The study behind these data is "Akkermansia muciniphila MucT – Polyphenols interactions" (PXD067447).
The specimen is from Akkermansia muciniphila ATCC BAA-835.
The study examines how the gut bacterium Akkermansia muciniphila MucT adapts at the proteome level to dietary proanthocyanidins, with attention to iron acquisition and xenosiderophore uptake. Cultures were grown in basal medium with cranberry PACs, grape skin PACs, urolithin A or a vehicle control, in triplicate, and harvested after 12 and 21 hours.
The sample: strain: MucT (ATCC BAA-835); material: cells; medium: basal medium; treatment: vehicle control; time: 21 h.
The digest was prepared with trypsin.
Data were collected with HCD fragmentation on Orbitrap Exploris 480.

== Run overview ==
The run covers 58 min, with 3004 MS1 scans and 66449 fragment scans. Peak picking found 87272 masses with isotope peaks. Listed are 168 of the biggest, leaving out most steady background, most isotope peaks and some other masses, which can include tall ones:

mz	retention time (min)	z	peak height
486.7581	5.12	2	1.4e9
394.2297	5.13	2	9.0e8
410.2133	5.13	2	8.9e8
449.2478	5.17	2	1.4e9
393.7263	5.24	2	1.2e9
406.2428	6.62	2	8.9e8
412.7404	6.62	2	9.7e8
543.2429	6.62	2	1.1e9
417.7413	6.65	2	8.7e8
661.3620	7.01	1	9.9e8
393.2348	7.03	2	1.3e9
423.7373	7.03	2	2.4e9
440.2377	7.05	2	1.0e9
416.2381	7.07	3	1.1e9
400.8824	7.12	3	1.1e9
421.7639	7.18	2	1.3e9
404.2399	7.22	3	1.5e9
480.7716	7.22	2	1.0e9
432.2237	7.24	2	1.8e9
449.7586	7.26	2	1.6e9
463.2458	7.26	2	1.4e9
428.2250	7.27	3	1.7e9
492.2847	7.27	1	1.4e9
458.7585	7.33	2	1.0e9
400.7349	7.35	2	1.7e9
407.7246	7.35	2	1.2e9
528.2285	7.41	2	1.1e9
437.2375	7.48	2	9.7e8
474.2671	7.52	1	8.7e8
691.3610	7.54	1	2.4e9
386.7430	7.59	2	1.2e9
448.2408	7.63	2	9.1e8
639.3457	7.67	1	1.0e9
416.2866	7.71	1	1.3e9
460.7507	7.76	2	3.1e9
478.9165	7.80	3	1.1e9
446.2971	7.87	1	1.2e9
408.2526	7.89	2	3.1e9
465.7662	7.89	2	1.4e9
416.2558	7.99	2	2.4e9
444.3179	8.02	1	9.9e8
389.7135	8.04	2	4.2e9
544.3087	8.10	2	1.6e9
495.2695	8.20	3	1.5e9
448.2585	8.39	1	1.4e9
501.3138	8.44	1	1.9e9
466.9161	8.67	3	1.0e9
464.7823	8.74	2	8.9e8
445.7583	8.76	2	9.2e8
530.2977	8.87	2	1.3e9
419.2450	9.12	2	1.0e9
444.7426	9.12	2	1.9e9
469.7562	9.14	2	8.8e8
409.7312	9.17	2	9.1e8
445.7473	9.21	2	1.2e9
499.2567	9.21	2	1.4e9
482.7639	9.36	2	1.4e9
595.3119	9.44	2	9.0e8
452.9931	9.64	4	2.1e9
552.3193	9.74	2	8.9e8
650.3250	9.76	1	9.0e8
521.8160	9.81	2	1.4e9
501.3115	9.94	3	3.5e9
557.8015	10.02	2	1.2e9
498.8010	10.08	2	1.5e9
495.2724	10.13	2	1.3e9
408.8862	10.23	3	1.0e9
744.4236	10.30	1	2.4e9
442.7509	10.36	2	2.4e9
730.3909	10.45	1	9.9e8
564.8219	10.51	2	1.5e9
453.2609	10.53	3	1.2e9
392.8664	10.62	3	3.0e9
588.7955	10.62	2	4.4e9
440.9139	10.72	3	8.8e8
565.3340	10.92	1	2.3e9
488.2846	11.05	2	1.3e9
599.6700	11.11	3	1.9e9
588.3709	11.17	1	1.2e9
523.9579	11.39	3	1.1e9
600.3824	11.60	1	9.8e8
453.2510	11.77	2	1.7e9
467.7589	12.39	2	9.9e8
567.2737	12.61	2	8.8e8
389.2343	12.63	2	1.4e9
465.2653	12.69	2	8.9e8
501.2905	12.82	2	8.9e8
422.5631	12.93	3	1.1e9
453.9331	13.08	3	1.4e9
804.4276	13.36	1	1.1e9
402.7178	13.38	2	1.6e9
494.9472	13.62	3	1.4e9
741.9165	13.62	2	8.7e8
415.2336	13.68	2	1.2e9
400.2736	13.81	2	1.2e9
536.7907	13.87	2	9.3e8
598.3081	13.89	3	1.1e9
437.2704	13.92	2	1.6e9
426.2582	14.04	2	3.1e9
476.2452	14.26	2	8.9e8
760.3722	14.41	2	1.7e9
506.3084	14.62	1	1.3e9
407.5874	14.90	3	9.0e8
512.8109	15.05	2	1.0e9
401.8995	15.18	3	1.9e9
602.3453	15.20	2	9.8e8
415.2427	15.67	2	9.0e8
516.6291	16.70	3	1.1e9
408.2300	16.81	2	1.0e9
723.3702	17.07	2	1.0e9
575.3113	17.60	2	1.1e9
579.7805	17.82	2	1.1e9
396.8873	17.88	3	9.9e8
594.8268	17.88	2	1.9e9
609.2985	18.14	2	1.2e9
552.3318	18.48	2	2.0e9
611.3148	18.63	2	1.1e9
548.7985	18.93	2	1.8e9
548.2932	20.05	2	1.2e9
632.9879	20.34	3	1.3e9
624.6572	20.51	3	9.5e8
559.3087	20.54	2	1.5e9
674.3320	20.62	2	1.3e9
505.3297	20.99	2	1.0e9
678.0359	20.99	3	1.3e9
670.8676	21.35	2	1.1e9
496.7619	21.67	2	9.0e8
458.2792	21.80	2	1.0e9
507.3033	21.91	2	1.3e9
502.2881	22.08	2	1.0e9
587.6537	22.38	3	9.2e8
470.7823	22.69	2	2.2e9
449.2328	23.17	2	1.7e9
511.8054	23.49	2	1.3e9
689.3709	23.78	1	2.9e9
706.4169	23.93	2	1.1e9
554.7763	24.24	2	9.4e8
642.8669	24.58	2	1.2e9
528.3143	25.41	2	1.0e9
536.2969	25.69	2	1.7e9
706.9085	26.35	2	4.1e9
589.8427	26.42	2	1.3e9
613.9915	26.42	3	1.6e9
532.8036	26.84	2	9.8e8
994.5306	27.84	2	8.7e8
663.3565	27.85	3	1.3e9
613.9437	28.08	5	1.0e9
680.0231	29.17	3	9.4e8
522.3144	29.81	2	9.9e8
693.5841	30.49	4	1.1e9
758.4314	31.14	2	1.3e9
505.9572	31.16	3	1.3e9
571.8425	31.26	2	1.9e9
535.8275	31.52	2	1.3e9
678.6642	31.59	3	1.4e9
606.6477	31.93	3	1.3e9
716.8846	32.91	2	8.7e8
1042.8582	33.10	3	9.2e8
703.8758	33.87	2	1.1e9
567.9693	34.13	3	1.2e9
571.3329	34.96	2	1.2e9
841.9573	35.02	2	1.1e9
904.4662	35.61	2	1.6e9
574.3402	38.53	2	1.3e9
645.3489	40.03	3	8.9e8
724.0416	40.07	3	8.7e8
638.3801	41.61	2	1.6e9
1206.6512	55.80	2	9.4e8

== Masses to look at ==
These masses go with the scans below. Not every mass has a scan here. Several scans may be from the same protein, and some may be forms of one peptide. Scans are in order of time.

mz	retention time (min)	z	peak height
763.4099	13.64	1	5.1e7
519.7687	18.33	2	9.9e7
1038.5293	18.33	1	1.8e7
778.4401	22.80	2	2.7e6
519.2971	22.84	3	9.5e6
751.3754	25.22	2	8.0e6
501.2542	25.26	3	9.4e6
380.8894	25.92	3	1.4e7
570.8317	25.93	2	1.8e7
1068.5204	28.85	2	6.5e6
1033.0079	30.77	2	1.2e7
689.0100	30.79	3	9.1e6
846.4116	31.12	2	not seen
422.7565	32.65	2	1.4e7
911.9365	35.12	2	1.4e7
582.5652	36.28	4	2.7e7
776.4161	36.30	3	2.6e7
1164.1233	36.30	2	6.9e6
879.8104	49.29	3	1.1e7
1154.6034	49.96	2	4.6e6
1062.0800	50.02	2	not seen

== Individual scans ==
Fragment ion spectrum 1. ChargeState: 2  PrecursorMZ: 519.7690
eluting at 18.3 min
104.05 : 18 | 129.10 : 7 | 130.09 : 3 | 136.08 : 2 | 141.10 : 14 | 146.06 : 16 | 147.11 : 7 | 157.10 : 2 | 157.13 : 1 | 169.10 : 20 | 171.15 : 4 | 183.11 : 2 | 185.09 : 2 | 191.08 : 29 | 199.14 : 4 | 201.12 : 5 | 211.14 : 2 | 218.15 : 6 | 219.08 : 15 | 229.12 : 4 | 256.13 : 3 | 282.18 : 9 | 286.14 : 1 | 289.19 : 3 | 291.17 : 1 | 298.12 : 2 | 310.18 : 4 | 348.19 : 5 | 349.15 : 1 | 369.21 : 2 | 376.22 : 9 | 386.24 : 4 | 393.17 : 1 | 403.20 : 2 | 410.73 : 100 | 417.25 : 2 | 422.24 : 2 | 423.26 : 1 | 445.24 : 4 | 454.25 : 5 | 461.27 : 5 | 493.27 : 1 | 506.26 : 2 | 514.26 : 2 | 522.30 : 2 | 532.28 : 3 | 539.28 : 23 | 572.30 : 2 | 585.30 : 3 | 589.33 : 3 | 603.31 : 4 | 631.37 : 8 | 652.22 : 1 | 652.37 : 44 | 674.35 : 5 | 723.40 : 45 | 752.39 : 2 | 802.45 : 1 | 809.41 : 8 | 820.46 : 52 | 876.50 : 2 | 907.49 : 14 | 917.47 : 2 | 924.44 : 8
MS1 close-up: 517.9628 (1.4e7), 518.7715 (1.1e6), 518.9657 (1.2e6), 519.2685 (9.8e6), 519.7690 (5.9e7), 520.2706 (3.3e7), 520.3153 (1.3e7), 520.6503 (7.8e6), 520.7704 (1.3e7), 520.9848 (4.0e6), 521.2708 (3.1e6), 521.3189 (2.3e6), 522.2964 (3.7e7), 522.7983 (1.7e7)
Identified fragments:
imm M	104.05
y1-H2O	129.10
y1-NH3	130.09
imm Y	136.08
internal PA-CO	141.10
y1	147.11
internal SP-CO	157.10
internal PA	169.10
internal SP	185.09
a2	191.08
y2-NH3	201.12
y2	218.15
b2	219.08
internal SPA	256.13
internal PAL	282.18
y3	289.19
b3-H2O	298.12
internal SPAL	369.21
y4	376.22
internal YSAA	393.17
y8 2+	410.73
y9-H2O 2+	445.24
y9 2+	454.25
internal PALYS	532.28
y5	539.28
internal PALYSA	603.31
y6	652.37
y7	723.40
y8-H2O	802.45
y8	820.46
y9	907.49
Best match: MSPALYSAAK, 99%

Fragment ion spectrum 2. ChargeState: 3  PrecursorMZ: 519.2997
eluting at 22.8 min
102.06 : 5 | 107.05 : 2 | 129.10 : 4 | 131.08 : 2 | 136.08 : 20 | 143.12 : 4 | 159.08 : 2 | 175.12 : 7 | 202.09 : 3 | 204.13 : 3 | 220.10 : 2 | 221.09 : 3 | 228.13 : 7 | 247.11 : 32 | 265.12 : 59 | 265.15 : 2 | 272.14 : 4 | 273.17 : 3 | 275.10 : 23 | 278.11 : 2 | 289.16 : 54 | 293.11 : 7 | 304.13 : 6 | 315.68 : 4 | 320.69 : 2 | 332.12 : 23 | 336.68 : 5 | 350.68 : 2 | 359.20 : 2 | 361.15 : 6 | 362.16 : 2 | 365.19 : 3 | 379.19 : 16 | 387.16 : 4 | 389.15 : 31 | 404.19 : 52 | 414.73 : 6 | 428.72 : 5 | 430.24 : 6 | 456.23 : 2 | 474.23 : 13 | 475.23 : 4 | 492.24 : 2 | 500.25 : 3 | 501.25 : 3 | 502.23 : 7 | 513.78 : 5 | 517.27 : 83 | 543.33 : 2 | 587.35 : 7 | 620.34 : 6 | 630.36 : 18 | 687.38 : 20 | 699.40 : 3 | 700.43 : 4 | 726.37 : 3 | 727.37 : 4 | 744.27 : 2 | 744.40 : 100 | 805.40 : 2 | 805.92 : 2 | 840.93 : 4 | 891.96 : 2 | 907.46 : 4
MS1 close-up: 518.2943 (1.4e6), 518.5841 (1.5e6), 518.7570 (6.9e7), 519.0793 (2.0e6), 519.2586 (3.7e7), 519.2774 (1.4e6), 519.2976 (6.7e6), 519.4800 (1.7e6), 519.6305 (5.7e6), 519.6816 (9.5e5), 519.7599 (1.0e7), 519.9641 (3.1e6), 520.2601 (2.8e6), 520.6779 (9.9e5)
Identified fragments:
y1-H2O	129.10
a2	131.08
b2	159.08
y2	204.13
b6 2+	350.68
b7 2+	379.19
b8 2+	428.72
b10 2+	513.78
y6	587.35
b12 2+	620.34
y13 2+	699.40
y7	700.43
Best match: SATRFHGVLGVNIGK, 90%
Another precursor seems to contribute: EYGGLLDNR, charge 2, m/z 518.76; its peaks: y1 175.12, y2 289.16, b2 293.11, y3 404.19, y4 517.27, y5 630.36, y6 687.38, y7 744.40, y8 907.46

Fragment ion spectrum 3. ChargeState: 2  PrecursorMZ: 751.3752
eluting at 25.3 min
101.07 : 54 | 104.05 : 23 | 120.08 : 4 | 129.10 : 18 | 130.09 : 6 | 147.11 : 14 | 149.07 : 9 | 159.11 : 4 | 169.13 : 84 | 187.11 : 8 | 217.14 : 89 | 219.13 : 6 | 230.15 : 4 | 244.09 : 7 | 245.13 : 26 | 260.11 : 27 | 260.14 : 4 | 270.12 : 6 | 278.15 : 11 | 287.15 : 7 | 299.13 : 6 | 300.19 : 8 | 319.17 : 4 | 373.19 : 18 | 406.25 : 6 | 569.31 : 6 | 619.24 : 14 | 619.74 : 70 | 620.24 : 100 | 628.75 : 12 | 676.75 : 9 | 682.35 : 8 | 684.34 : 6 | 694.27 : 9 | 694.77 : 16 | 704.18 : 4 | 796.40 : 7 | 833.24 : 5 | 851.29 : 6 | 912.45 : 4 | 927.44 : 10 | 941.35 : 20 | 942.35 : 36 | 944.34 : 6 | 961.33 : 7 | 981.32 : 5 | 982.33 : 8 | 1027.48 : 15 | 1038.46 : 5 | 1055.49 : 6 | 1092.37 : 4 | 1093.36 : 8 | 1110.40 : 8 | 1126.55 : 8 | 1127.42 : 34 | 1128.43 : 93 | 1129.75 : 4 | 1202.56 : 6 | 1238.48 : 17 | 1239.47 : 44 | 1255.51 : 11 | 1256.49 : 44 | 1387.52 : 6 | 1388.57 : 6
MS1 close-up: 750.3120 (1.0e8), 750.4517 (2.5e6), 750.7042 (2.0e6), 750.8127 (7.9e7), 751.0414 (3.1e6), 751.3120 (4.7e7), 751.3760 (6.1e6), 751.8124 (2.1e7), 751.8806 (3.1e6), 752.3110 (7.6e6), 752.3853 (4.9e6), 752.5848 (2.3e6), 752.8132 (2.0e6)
Identified fragments:
imm Q	101.07
imm M	104.05
imm F	120.08
y1-H2O	129.10
y1-NH3	130.09
y1	147.11
a2	159.11
b2	187.11
b3	300.19
y6	682.35
y7	796.40
y8	927.44
y9-NH3	1038.46
y9	1055.49
y10	1202.56
Best match: SVLFQMNPETAHK, 90%

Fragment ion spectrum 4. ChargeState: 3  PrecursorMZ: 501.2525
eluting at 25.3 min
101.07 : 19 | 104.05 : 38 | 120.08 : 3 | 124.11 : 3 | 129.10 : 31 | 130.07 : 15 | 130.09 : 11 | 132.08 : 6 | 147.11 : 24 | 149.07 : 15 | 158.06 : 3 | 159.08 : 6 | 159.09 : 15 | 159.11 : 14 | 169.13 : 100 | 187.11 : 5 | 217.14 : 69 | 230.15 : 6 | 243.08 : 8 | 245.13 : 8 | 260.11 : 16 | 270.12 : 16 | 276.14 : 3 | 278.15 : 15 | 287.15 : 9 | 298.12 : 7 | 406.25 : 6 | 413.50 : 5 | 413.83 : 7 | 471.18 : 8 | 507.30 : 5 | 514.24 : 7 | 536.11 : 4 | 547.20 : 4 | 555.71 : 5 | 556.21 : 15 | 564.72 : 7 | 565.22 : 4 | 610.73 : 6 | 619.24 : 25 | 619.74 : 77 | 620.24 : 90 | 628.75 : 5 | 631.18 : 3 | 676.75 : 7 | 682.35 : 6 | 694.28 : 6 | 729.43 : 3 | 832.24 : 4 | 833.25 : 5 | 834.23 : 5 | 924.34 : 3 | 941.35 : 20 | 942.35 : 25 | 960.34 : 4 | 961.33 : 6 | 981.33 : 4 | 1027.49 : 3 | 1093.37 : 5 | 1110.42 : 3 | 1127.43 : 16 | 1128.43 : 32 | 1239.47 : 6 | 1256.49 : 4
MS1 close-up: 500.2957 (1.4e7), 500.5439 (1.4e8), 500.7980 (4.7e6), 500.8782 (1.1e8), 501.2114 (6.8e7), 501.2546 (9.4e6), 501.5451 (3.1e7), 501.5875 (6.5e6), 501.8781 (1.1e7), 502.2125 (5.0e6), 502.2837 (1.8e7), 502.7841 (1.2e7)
Same neutral mass as scan 3, in a different charge state and at about the same time. The peaks in common include scan 3's b2, y1 and y6.
Identified fragments:
imm Q	101.07
imm M	104.05
imm F	120.08
y1-H2O	129.10
y1-NH3	130.09
y1	147.11
a2	159.11
b2	187.11
y6	682.35
Best match: SVLFQMNPETAHK, 90%

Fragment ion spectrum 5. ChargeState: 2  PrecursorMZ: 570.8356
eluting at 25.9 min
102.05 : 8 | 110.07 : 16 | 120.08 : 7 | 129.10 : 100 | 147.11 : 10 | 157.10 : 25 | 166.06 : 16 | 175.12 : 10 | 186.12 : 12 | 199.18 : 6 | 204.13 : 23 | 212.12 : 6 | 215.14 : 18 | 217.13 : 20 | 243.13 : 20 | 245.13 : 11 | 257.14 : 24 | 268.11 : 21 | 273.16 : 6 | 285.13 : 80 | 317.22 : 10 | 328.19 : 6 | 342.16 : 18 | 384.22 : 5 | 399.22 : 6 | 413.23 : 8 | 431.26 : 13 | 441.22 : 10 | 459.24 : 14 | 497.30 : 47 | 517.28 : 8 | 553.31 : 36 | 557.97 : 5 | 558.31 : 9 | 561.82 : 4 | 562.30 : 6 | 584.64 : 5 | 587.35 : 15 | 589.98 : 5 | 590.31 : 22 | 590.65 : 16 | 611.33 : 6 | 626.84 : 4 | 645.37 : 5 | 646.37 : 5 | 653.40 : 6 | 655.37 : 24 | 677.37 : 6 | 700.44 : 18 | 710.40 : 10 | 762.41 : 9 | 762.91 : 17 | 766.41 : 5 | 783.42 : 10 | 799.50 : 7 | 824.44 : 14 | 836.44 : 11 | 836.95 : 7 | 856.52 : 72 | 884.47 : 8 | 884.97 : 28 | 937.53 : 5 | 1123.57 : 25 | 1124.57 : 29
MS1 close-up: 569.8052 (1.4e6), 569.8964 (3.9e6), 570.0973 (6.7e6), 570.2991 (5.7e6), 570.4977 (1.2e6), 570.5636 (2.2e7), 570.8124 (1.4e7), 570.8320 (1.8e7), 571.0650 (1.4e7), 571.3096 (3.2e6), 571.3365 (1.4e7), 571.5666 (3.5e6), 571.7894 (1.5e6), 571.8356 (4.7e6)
Against scan 2, this peptide measures about 415.22 Da lighter. Shared peaks include that scan's y2, y6 and y7.
Identified fragments:
imm H	110.07
imm F	120.08
y1-H2O	129.10
y1	147.11
y2-H2O	186.12
y2	204.13
a2	257.14
b2	285.13
y3	317.22
b3	342.16
internal LGVN	384.22
a4	413.23
y4	431.26
b4	441.22
y10 2+	497.30
precursor-H2O 2+	561.82
y6	587.35
b6	611.33
y7	700.44
b7	710.40
y8	799.50
b8	824.44
y9	856.52
b9	937.53
Best match: FHGVLGVNIGK, 90%
Another precursor seems to contribute: GVELIPFSGKKPAGDQPVFHR, charge 4, m/z 570.56; its peaks: b2 157.10, y1 175.12, b4 399.22, y3 459.24, y5 655.37, y6 783.42, y10 1123.57

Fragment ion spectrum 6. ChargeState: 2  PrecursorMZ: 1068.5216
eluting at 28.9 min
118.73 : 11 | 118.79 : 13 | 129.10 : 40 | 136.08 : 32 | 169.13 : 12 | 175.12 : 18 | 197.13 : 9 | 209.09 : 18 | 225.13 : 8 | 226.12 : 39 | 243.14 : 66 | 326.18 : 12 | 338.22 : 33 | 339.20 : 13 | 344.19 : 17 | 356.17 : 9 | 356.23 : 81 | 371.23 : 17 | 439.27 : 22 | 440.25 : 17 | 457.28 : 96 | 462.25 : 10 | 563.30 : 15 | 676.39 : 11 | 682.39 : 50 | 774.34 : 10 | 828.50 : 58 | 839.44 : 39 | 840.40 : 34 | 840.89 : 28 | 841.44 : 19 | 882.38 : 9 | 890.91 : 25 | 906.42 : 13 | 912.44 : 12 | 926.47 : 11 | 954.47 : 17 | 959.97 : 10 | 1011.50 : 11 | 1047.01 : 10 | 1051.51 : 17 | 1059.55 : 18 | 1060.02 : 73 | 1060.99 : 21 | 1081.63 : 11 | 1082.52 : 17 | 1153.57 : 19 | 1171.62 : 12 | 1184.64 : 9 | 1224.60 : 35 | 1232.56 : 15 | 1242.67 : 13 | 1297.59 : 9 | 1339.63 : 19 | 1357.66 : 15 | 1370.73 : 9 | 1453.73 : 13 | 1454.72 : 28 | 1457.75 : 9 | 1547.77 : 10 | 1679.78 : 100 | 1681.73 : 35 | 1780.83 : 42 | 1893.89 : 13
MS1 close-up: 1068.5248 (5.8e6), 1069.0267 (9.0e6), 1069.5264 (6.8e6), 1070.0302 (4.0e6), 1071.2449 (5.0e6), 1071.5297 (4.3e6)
Identified fragments:
imm Y	136.08
y1	175.12
b2-H2O	225.13
b2-NH3	226.12
b2	243.14
b3-H2O	338.22
b3-NH3	339.20
b3	356.23
b4-H2O	439.27
b4-NH3	440.25
b4	457.28
y3	462.25
y4	563.30
y5	676.39
y6	839.44
y15 2+	890.91
b8	912.44
y7	954.47
y17 2+	1011.50
precursor-NH3 2+	1060.02
y8	1082.52
y9	1153.57
y10	1224.60
b12	1297.59
y11	1339.63
y14	1679.78
y15	1780.83
y16	1893.89
Best match: NKITPNEDAAQDYLTC[Propionamide]LR, 75%; alternatively something unlisted, 25%

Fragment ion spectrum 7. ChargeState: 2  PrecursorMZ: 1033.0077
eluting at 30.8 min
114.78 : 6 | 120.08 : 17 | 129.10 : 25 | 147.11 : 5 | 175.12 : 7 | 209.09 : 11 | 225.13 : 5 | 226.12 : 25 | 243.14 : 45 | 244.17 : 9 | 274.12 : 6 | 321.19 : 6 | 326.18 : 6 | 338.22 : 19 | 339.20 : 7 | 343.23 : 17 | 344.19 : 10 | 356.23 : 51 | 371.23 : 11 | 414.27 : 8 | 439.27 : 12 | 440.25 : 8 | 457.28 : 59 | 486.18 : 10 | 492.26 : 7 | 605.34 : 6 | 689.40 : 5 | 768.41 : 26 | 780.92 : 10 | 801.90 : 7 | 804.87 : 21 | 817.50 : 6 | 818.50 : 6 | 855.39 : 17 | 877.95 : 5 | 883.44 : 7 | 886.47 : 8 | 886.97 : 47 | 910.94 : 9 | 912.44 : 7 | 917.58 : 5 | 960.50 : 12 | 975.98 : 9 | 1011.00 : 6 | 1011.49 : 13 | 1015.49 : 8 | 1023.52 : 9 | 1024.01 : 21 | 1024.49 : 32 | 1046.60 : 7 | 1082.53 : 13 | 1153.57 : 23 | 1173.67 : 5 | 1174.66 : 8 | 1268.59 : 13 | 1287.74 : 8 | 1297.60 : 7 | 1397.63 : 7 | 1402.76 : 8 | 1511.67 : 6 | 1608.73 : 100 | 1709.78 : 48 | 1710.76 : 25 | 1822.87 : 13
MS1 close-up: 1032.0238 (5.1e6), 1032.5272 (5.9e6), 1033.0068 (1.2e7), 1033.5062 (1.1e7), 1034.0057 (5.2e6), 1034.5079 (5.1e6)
Identified fragments:
y1	175.12
b2-H2O	225.13
b2-NH3	226.12
b2	243.14
b3-H2O	338.22
b3-NH3	339.20
internal KIT	343.23
b3	356.23
b4-H2O	439.27
b4-NH3	440.25
b4	457.28
y4	492.26
y5	605.34
y6	768.41
y14 2+	804.87
y15 2+	855.39
y7	883.44
b8	912.44
y17 2+	975.98
y8	1011.49
precursor-NH3 2+	1024.49
y9	1082.53
y10	1153.57
y11	1268.59
b12	1297.60
y12	1397.63
y13	1511.67
y14	1608.73
y15	1709.78
y16	1822.87
Best match: NKITPNEDAAQDYLTCLR, 99%

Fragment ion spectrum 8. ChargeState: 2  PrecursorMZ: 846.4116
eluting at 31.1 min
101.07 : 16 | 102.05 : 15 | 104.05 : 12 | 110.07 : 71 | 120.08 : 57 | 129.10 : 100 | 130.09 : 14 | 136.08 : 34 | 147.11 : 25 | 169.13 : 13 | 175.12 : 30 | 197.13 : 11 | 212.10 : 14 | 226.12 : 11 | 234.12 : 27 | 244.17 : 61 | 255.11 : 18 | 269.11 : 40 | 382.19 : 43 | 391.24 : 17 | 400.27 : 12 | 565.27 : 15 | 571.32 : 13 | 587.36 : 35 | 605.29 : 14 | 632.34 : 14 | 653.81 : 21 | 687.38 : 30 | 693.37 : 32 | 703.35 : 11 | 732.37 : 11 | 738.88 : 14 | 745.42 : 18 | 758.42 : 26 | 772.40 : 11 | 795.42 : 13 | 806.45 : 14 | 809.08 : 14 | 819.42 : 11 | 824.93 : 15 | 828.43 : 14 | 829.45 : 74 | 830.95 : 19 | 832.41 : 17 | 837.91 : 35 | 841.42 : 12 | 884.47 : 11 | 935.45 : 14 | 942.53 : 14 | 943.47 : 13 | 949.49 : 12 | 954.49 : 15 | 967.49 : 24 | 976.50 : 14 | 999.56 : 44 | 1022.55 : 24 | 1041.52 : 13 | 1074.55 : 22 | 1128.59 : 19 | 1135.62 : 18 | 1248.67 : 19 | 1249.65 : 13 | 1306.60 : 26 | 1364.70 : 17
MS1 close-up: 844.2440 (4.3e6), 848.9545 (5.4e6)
Identified fragments:
imm E	102.05
imm M	104.05
imm F	120.08
y1	175.12
y6	687.38
y7	758.42
y8	829.45
precursor-NH3 2+	837.91
y9	942.53
y10	999.56
y11	1128.59
Best match: MGFNNEGIAAGVENIR, 90%

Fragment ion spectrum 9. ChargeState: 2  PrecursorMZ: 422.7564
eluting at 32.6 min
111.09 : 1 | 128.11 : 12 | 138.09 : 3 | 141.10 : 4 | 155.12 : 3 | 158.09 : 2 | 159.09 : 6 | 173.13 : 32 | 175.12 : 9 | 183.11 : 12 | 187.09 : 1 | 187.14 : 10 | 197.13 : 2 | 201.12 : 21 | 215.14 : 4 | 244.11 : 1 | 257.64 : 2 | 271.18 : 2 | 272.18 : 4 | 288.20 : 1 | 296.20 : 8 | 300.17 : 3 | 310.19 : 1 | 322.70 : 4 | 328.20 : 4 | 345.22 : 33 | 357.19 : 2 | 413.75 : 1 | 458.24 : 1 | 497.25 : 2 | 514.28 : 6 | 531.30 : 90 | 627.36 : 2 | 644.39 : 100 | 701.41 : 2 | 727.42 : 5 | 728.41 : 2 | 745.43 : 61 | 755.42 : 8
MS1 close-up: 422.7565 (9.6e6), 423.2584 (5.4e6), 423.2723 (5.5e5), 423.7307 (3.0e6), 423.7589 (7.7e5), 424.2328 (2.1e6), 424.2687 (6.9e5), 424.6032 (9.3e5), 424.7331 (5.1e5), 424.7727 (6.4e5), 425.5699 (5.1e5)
Identified fragments:
y1-NH3	158.09
imm W	159.09
a2	173.13
y1	175.12
b2-H2O	183.11
internal TL-CO	187.14
internal TL-H2O	197.13
b2	201.12
internal TL	215.14
internal WG	244.11
y4-NH3 2+	257.64
y2-NH3	271.18
internal LW-CO	272.18
y2	288.20
b3-H2O	296.20
internal LW	300.17
y5 2+	322.70
y3-NH3	328.20
y3	345.22
internal LWG	357.19
precursor-H2O 2+	413.75
internal TLWG	458.24
y4-NH3	514.28
y4	531.30
y5-NH3	627.36
y5	644.39
y6-H2O	727.42
y6-NH3	728.41
y6	745.43
Best match: VTLWGLR, 99%

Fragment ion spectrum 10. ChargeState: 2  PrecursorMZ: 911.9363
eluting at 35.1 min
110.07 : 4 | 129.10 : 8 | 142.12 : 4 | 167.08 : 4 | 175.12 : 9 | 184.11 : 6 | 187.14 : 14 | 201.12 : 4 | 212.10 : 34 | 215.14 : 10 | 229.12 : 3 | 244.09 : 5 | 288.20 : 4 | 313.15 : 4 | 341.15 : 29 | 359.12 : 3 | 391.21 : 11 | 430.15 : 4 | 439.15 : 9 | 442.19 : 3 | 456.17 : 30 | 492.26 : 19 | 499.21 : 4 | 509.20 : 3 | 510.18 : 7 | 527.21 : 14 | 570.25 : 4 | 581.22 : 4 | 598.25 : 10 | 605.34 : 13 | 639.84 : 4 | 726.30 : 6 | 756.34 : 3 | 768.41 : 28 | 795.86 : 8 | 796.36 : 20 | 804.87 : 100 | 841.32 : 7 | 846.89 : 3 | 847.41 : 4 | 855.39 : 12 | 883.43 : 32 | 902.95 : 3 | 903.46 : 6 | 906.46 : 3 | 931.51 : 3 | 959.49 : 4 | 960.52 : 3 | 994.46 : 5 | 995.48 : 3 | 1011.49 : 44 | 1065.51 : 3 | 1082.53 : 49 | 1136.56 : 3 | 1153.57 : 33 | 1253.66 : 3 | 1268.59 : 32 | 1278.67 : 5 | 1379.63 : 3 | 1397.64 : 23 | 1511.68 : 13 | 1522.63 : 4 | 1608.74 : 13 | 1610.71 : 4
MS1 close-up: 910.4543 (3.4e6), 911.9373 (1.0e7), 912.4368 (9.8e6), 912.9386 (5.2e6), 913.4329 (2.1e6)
Compared with scan 7, this peptide measures about 242.14 Da lighter. Shared peaks include that scan's y9, y10, y11, y12, y13, y14, y14 2+ and y15 2+. Shifted by that mass: scan 7's b4 to 215.14 (b2 here).
Identified fragments:
y1	175.12
internal PN-CO	184.11
a2	187.14
internal PN	212.10
b2	215.14
internal NE	244.09
y2	288.20
internal TPN	313.15
internal PNE	341.15
internal NED	359.12
y3	391.21
internal NEDA	430.15
internal TPNE	442.19
internal PNED	456.17
y4	492.26
internal PNEDA	527.21
internal PNEDAA	598.25
y5	605.34
y13 2+	756.34
y6	768.41
y14-H2O 2+	795.86
y14-NH3 2+	796.36
y14 2+	804.87
y15 2+	855.39
y7	883.43
y8-NH3	994.46
y8	1011.49
y9	1082.53
y10	1153.57
y11	1268.59
y12-H2O	1379.63
y12	1397.64
y13	1511.68
y14	1608.74
Best match: ITPNEDAAQDYLTCLR, 99%

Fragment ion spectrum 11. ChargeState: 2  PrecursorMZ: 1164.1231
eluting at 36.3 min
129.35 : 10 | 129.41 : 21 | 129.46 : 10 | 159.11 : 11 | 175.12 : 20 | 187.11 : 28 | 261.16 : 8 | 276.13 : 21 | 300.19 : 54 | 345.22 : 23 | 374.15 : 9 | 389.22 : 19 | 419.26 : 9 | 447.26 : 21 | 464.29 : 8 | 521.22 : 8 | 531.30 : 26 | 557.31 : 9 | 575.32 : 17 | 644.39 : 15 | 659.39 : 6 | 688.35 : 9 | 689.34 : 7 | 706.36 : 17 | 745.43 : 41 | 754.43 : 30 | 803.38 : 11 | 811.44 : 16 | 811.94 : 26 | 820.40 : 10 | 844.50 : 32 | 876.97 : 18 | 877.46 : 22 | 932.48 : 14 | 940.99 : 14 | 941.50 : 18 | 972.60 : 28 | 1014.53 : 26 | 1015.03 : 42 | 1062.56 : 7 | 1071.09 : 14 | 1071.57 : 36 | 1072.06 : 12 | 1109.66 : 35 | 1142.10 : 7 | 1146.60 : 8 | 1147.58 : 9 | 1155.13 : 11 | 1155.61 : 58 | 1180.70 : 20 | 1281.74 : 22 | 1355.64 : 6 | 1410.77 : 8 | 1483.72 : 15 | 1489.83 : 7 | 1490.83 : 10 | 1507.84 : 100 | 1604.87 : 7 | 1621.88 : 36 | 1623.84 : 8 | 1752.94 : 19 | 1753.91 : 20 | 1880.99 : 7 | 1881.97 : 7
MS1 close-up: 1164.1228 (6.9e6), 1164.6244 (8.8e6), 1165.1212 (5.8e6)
Relative to scan 3, this peptide measures about 825.50 Da heavier. The peaks in common include scan 3's b2 and b3. Shifted by that mass: that scan's y1 to 972.60 (y8 here), y6 to 1507.84 (y13 here), y7 to 1621.88 (y14 here), y8 to 1752.94 (y15 here), y9 to 1880.99 (y16 here).
Identified fragments:
a2	159.11
y1	175.12
b2	187.11
internal LF	261.16
internal FQ	276.13
b3	300.19
y3	345.22
internal QMN	374.15
internal LFQ	389.22
a4	419.26
b4	447.26
internal FQMN	521.22
y4	531.30
b5-H2O	557.31
b5	575.32
y5	644.39
b6-H2O	688.35
b6	706.36
y6	745.43
y13 2+	754.43
b7-NH3	803.38
y14 2+	811.44
y14 2+ isotope	811.94
b7	820.40
y7	844.50
y15 2+	876.97
y16-NH3 2+	932.48
y16 2+	940.99
y16 2+ isotope	941.50
y8	972.60
y17 2+	1014.53
y17 2+ isotope	1015.03
y18-NH3 2+	1062.56
y9	1109.66
precursor-H2O 2+	1155.13
precursor-NH3 2+	1155.61
y10	1180.70
y11	1281.74
b12	1355.64
y12	1410.77
b13	1483.72
y13-H2O	1489.83
y13-NH3	1490.83
y13	1507.84
y14	1621.88
y15	1752.94
y16	1880.99
Best match: SVLFQMNPETAHKVTLWGLR, 99%

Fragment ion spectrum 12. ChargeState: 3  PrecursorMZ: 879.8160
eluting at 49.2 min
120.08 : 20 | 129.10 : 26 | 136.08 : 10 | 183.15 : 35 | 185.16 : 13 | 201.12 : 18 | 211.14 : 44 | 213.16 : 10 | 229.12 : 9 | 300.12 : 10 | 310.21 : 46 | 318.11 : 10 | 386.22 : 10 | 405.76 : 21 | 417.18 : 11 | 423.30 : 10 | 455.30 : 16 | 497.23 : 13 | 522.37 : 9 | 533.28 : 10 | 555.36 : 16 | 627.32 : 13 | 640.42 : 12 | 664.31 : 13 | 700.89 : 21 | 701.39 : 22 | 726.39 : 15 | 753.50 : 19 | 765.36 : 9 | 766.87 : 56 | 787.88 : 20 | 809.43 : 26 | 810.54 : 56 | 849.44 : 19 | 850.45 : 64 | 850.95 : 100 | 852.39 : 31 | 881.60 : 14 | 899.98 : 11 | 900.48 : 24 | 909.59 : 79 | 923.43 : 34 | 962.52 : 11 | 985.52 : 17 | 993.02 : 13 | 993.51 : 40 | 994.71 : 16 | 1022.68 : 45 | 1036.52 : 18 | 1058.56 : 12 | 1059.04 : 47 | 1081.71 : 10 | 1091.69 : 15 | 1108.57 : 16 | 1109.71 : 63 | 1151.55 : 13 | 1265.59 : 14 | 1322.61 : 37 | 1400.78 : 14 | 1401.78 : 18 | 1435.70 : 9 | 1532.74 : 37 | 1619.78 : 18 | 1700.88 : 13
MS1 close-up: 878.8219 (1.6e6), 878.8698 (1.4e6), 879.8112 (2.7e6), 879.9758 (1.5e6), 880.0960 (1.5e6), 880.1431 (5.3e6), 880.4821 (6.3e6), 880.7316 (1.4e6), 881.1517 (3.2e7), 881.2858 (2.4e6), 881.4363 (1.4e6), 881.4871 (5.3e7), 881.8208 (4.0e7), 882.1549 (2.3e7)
Identified fragments:
imm F	120.08
a2	185.16
b2	213.16
b3	310.21
y3	386.22
b4	423.30
b5	522.37
y4	533.28
y12 2+	700.89
y12 2+ isotope	701.39
y7	849.44
y15 2+	850.45
y15 2+ isotope	850.95
y16 2+	899.98
y8	962.52
y18 2+	993.02
y12	1400.78
y12 isotope	1401.78
Best match: VLPLVMGEVPSDPVEILGMKFPNR, 90%

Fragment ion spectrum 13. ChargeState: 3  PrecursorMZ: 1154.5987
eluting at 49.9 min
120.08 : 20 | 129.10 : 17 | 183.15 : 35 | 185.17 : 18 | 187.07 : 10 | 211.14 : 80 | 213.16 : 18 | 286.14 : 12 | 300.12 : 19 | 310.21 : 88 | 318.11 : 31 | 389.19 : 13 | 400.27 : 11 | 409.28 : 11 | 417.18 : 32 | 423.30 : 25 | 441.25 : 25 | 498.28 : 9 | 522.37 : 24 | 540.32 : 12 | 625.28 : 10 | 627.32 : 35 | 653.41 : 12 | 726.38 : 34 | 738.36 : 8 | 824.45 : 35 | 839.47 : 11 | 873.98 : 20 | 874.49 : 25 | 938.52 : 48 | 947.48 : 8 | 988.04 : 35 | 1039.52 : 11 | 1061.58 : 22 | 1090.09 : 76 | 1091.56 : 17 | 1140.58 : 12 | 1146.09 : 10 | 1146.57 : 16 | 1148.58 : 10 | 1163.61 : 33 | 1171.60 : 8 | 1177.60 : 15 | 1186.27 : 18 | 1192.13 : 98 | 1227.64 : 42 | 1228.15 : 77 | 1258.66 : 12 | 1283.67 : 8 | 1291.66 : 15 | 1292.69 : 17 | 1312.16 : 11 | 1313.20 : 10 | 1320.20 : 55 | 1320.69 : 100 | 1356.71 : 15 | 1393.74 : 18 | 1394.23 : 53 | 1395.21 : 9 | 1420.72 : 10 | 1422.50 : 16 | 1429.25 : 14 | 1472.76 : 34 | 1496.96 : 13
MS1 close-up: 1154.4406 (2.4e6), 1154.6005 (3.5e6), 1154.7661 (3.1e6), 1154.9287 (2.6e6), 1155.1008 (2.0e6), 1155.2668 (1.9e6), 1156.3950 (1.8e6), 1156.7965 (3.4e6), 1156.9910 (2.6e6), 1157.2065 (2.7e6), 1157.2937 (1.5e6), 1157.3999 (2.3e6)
Identified fragments:
imm F	120.08
internal EVG	286.14
y3	400.27
y15 2+	824.45
y16 2+	873.98
y16 2+ isotope	874.49
y17 2+	938.52
y18 2+	988.04
y19 2+	1061.58
y20 2+	1090.09
y21 2+	1163.61
y22 2+	1192.13
y23 2+	1227.64
y11-NH3	1258.66
y24 2+	1291.66
y25 2+	1320.20
y26 2+	1393.74
y26 2+ isotope	1394.23
y27-NH3 2+	1420.72
y27 2+	1429.25
y28 2+	1472.76
Best match: EADTVSAFGQAGFGFVEVGTLTPRPQPGNEKPR isolated at M+2, 90%

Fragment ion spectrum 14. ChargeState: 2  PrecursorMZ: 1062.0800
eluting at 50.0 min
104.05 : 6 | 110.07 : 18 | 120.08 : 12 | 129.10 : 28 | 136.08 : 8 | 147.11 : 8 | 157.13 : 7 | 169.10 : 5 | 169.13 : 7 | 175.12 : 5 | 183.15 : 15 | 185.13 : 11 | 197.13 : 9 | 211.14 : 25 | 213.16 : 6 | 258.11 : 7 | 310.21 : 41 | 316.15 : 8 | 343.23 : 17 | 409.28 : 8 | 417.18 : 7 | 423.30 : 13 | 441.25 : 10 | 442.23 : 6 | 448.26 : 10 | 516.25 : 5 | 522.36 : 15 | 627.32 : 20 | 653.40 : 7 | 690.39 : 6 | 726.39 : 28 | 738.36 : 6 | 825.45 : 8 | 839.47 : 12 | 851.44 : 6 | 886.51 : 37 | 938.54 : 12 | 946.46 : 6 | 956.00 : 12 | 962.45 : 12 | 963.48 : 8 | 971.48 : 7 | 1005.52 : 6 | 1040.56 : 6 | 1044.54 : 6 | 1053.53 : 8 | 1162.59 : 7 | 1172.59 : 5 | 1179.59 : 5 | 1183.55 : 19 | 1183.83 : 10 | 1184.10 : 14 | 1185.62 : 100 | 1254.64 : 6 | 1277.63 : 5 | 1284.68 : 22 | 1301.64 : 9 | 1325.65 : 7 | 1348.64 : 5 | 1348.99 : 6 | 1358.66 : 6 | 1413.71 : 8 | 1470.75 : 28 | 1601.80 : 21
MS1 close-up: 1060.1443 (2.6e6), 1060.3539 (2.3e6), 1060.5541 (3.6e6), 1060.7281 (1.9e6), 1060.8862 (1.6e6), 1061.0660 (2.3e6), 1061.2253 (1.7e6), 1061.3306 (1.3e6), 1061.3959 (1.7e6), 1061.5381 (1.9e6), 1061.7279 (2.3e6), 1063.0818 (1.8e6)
Relative to scan 12, the neutral mass is about 514.28 Da lighter. Shared peaks include scan 12's b2, b3, b4 and b5. Moved by the same mass: scan 12's y12 to 886.51 (y8 here).
Identified fragments:
imm M	104.05
y1-H2O	129.10
y1	147.11
internal VP-CO	169.13
internal LP-CO	183.15
internal VP	197.13
internal LP	211.14
b2	213.16
b3	310.21
internal VMGE	417.18
b4	423.30
internal PLVM	441.25
y4	448.26
b5	522.36
internal PLVMGE	627.32
b6	653.40
y6	690.39
b8	839.47
y8	886.51
b9	938.54
y18 2+	956.00
y11	1185.62
y12	1284.68
y13	1413.71
y14	1470.75
y15	1601.80
Best match: VLPLVMGEVPSDPVEILGMK, 99%

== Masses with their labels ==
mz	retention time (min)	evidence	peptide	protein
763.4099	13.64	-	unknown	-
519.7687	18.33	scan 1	MSPALYSAAK	pyrD
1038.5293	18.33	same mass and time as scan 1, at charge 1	MSPALYSAAK	pyrD
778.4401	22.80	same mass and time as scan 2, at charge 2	SATRFHGVLGVNIGK	pyrD
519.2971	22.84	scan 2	SATRFHGVLGVNIGK	pyrD
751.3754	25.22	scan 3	SVLFQMNPETAHK	pyrD
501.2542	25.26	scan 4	SVLFQMNPETAHK	pyrD
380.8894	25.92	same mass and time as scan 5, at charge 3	FHGVLGVNIGK	pyrD
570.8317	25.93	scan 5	FHGVLGVNIGK	pyrD
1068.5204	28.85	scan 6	NKITPNEDAAQDYLTC[Propionamide]LR (uncertain)	pyrD, if the peptide is right
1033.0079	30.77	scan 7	NKITPNEDAAQDYLTCLR	pyrD
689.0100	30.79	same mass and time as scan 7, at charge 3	NKITPNEDAAQDYLTCLR	pyrD
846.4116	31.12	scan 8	MGFNNEGIAAGVENIR	pyrD
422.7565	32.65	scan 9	VTLWGLR	pyrD
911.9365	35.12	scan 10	ITPNEDAAQDYLTCLR	pyrD
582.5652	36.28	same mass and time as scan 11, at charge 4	SVLFQMNPETAHKVTLWGLR	pyrD
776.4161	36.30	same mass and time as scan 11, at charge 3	SVLFQMNPETAHKVTLWGLR	pyrD
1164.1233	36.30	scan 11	SVLFQMNPETAHKVTLWGLR	pyrD
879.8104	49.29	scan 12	VLPLVMGEVPSDPVEILGMKFPNR	pyrD
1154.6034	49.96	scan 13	EADTVSAFGQAGFGFVEVGTLTPRPQPGNEKPR isolated at M+2	pyrD
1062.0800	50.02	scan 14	VLPLVMGEVPSDPVEILGMK	pyrD

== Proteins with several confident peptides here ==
- Scans 1, 2, 3, 4, 5, 7, 8, 9, 10, 11, 12, 13 and 14: 12 peptides of Dihydroorotate dehydrogenase (quinone) (pyrD, B2UNA2). These scans cover residues 1-30, 37-60, 70-102 and 116-164 of its 348 residues. Scan 6 may belong here too.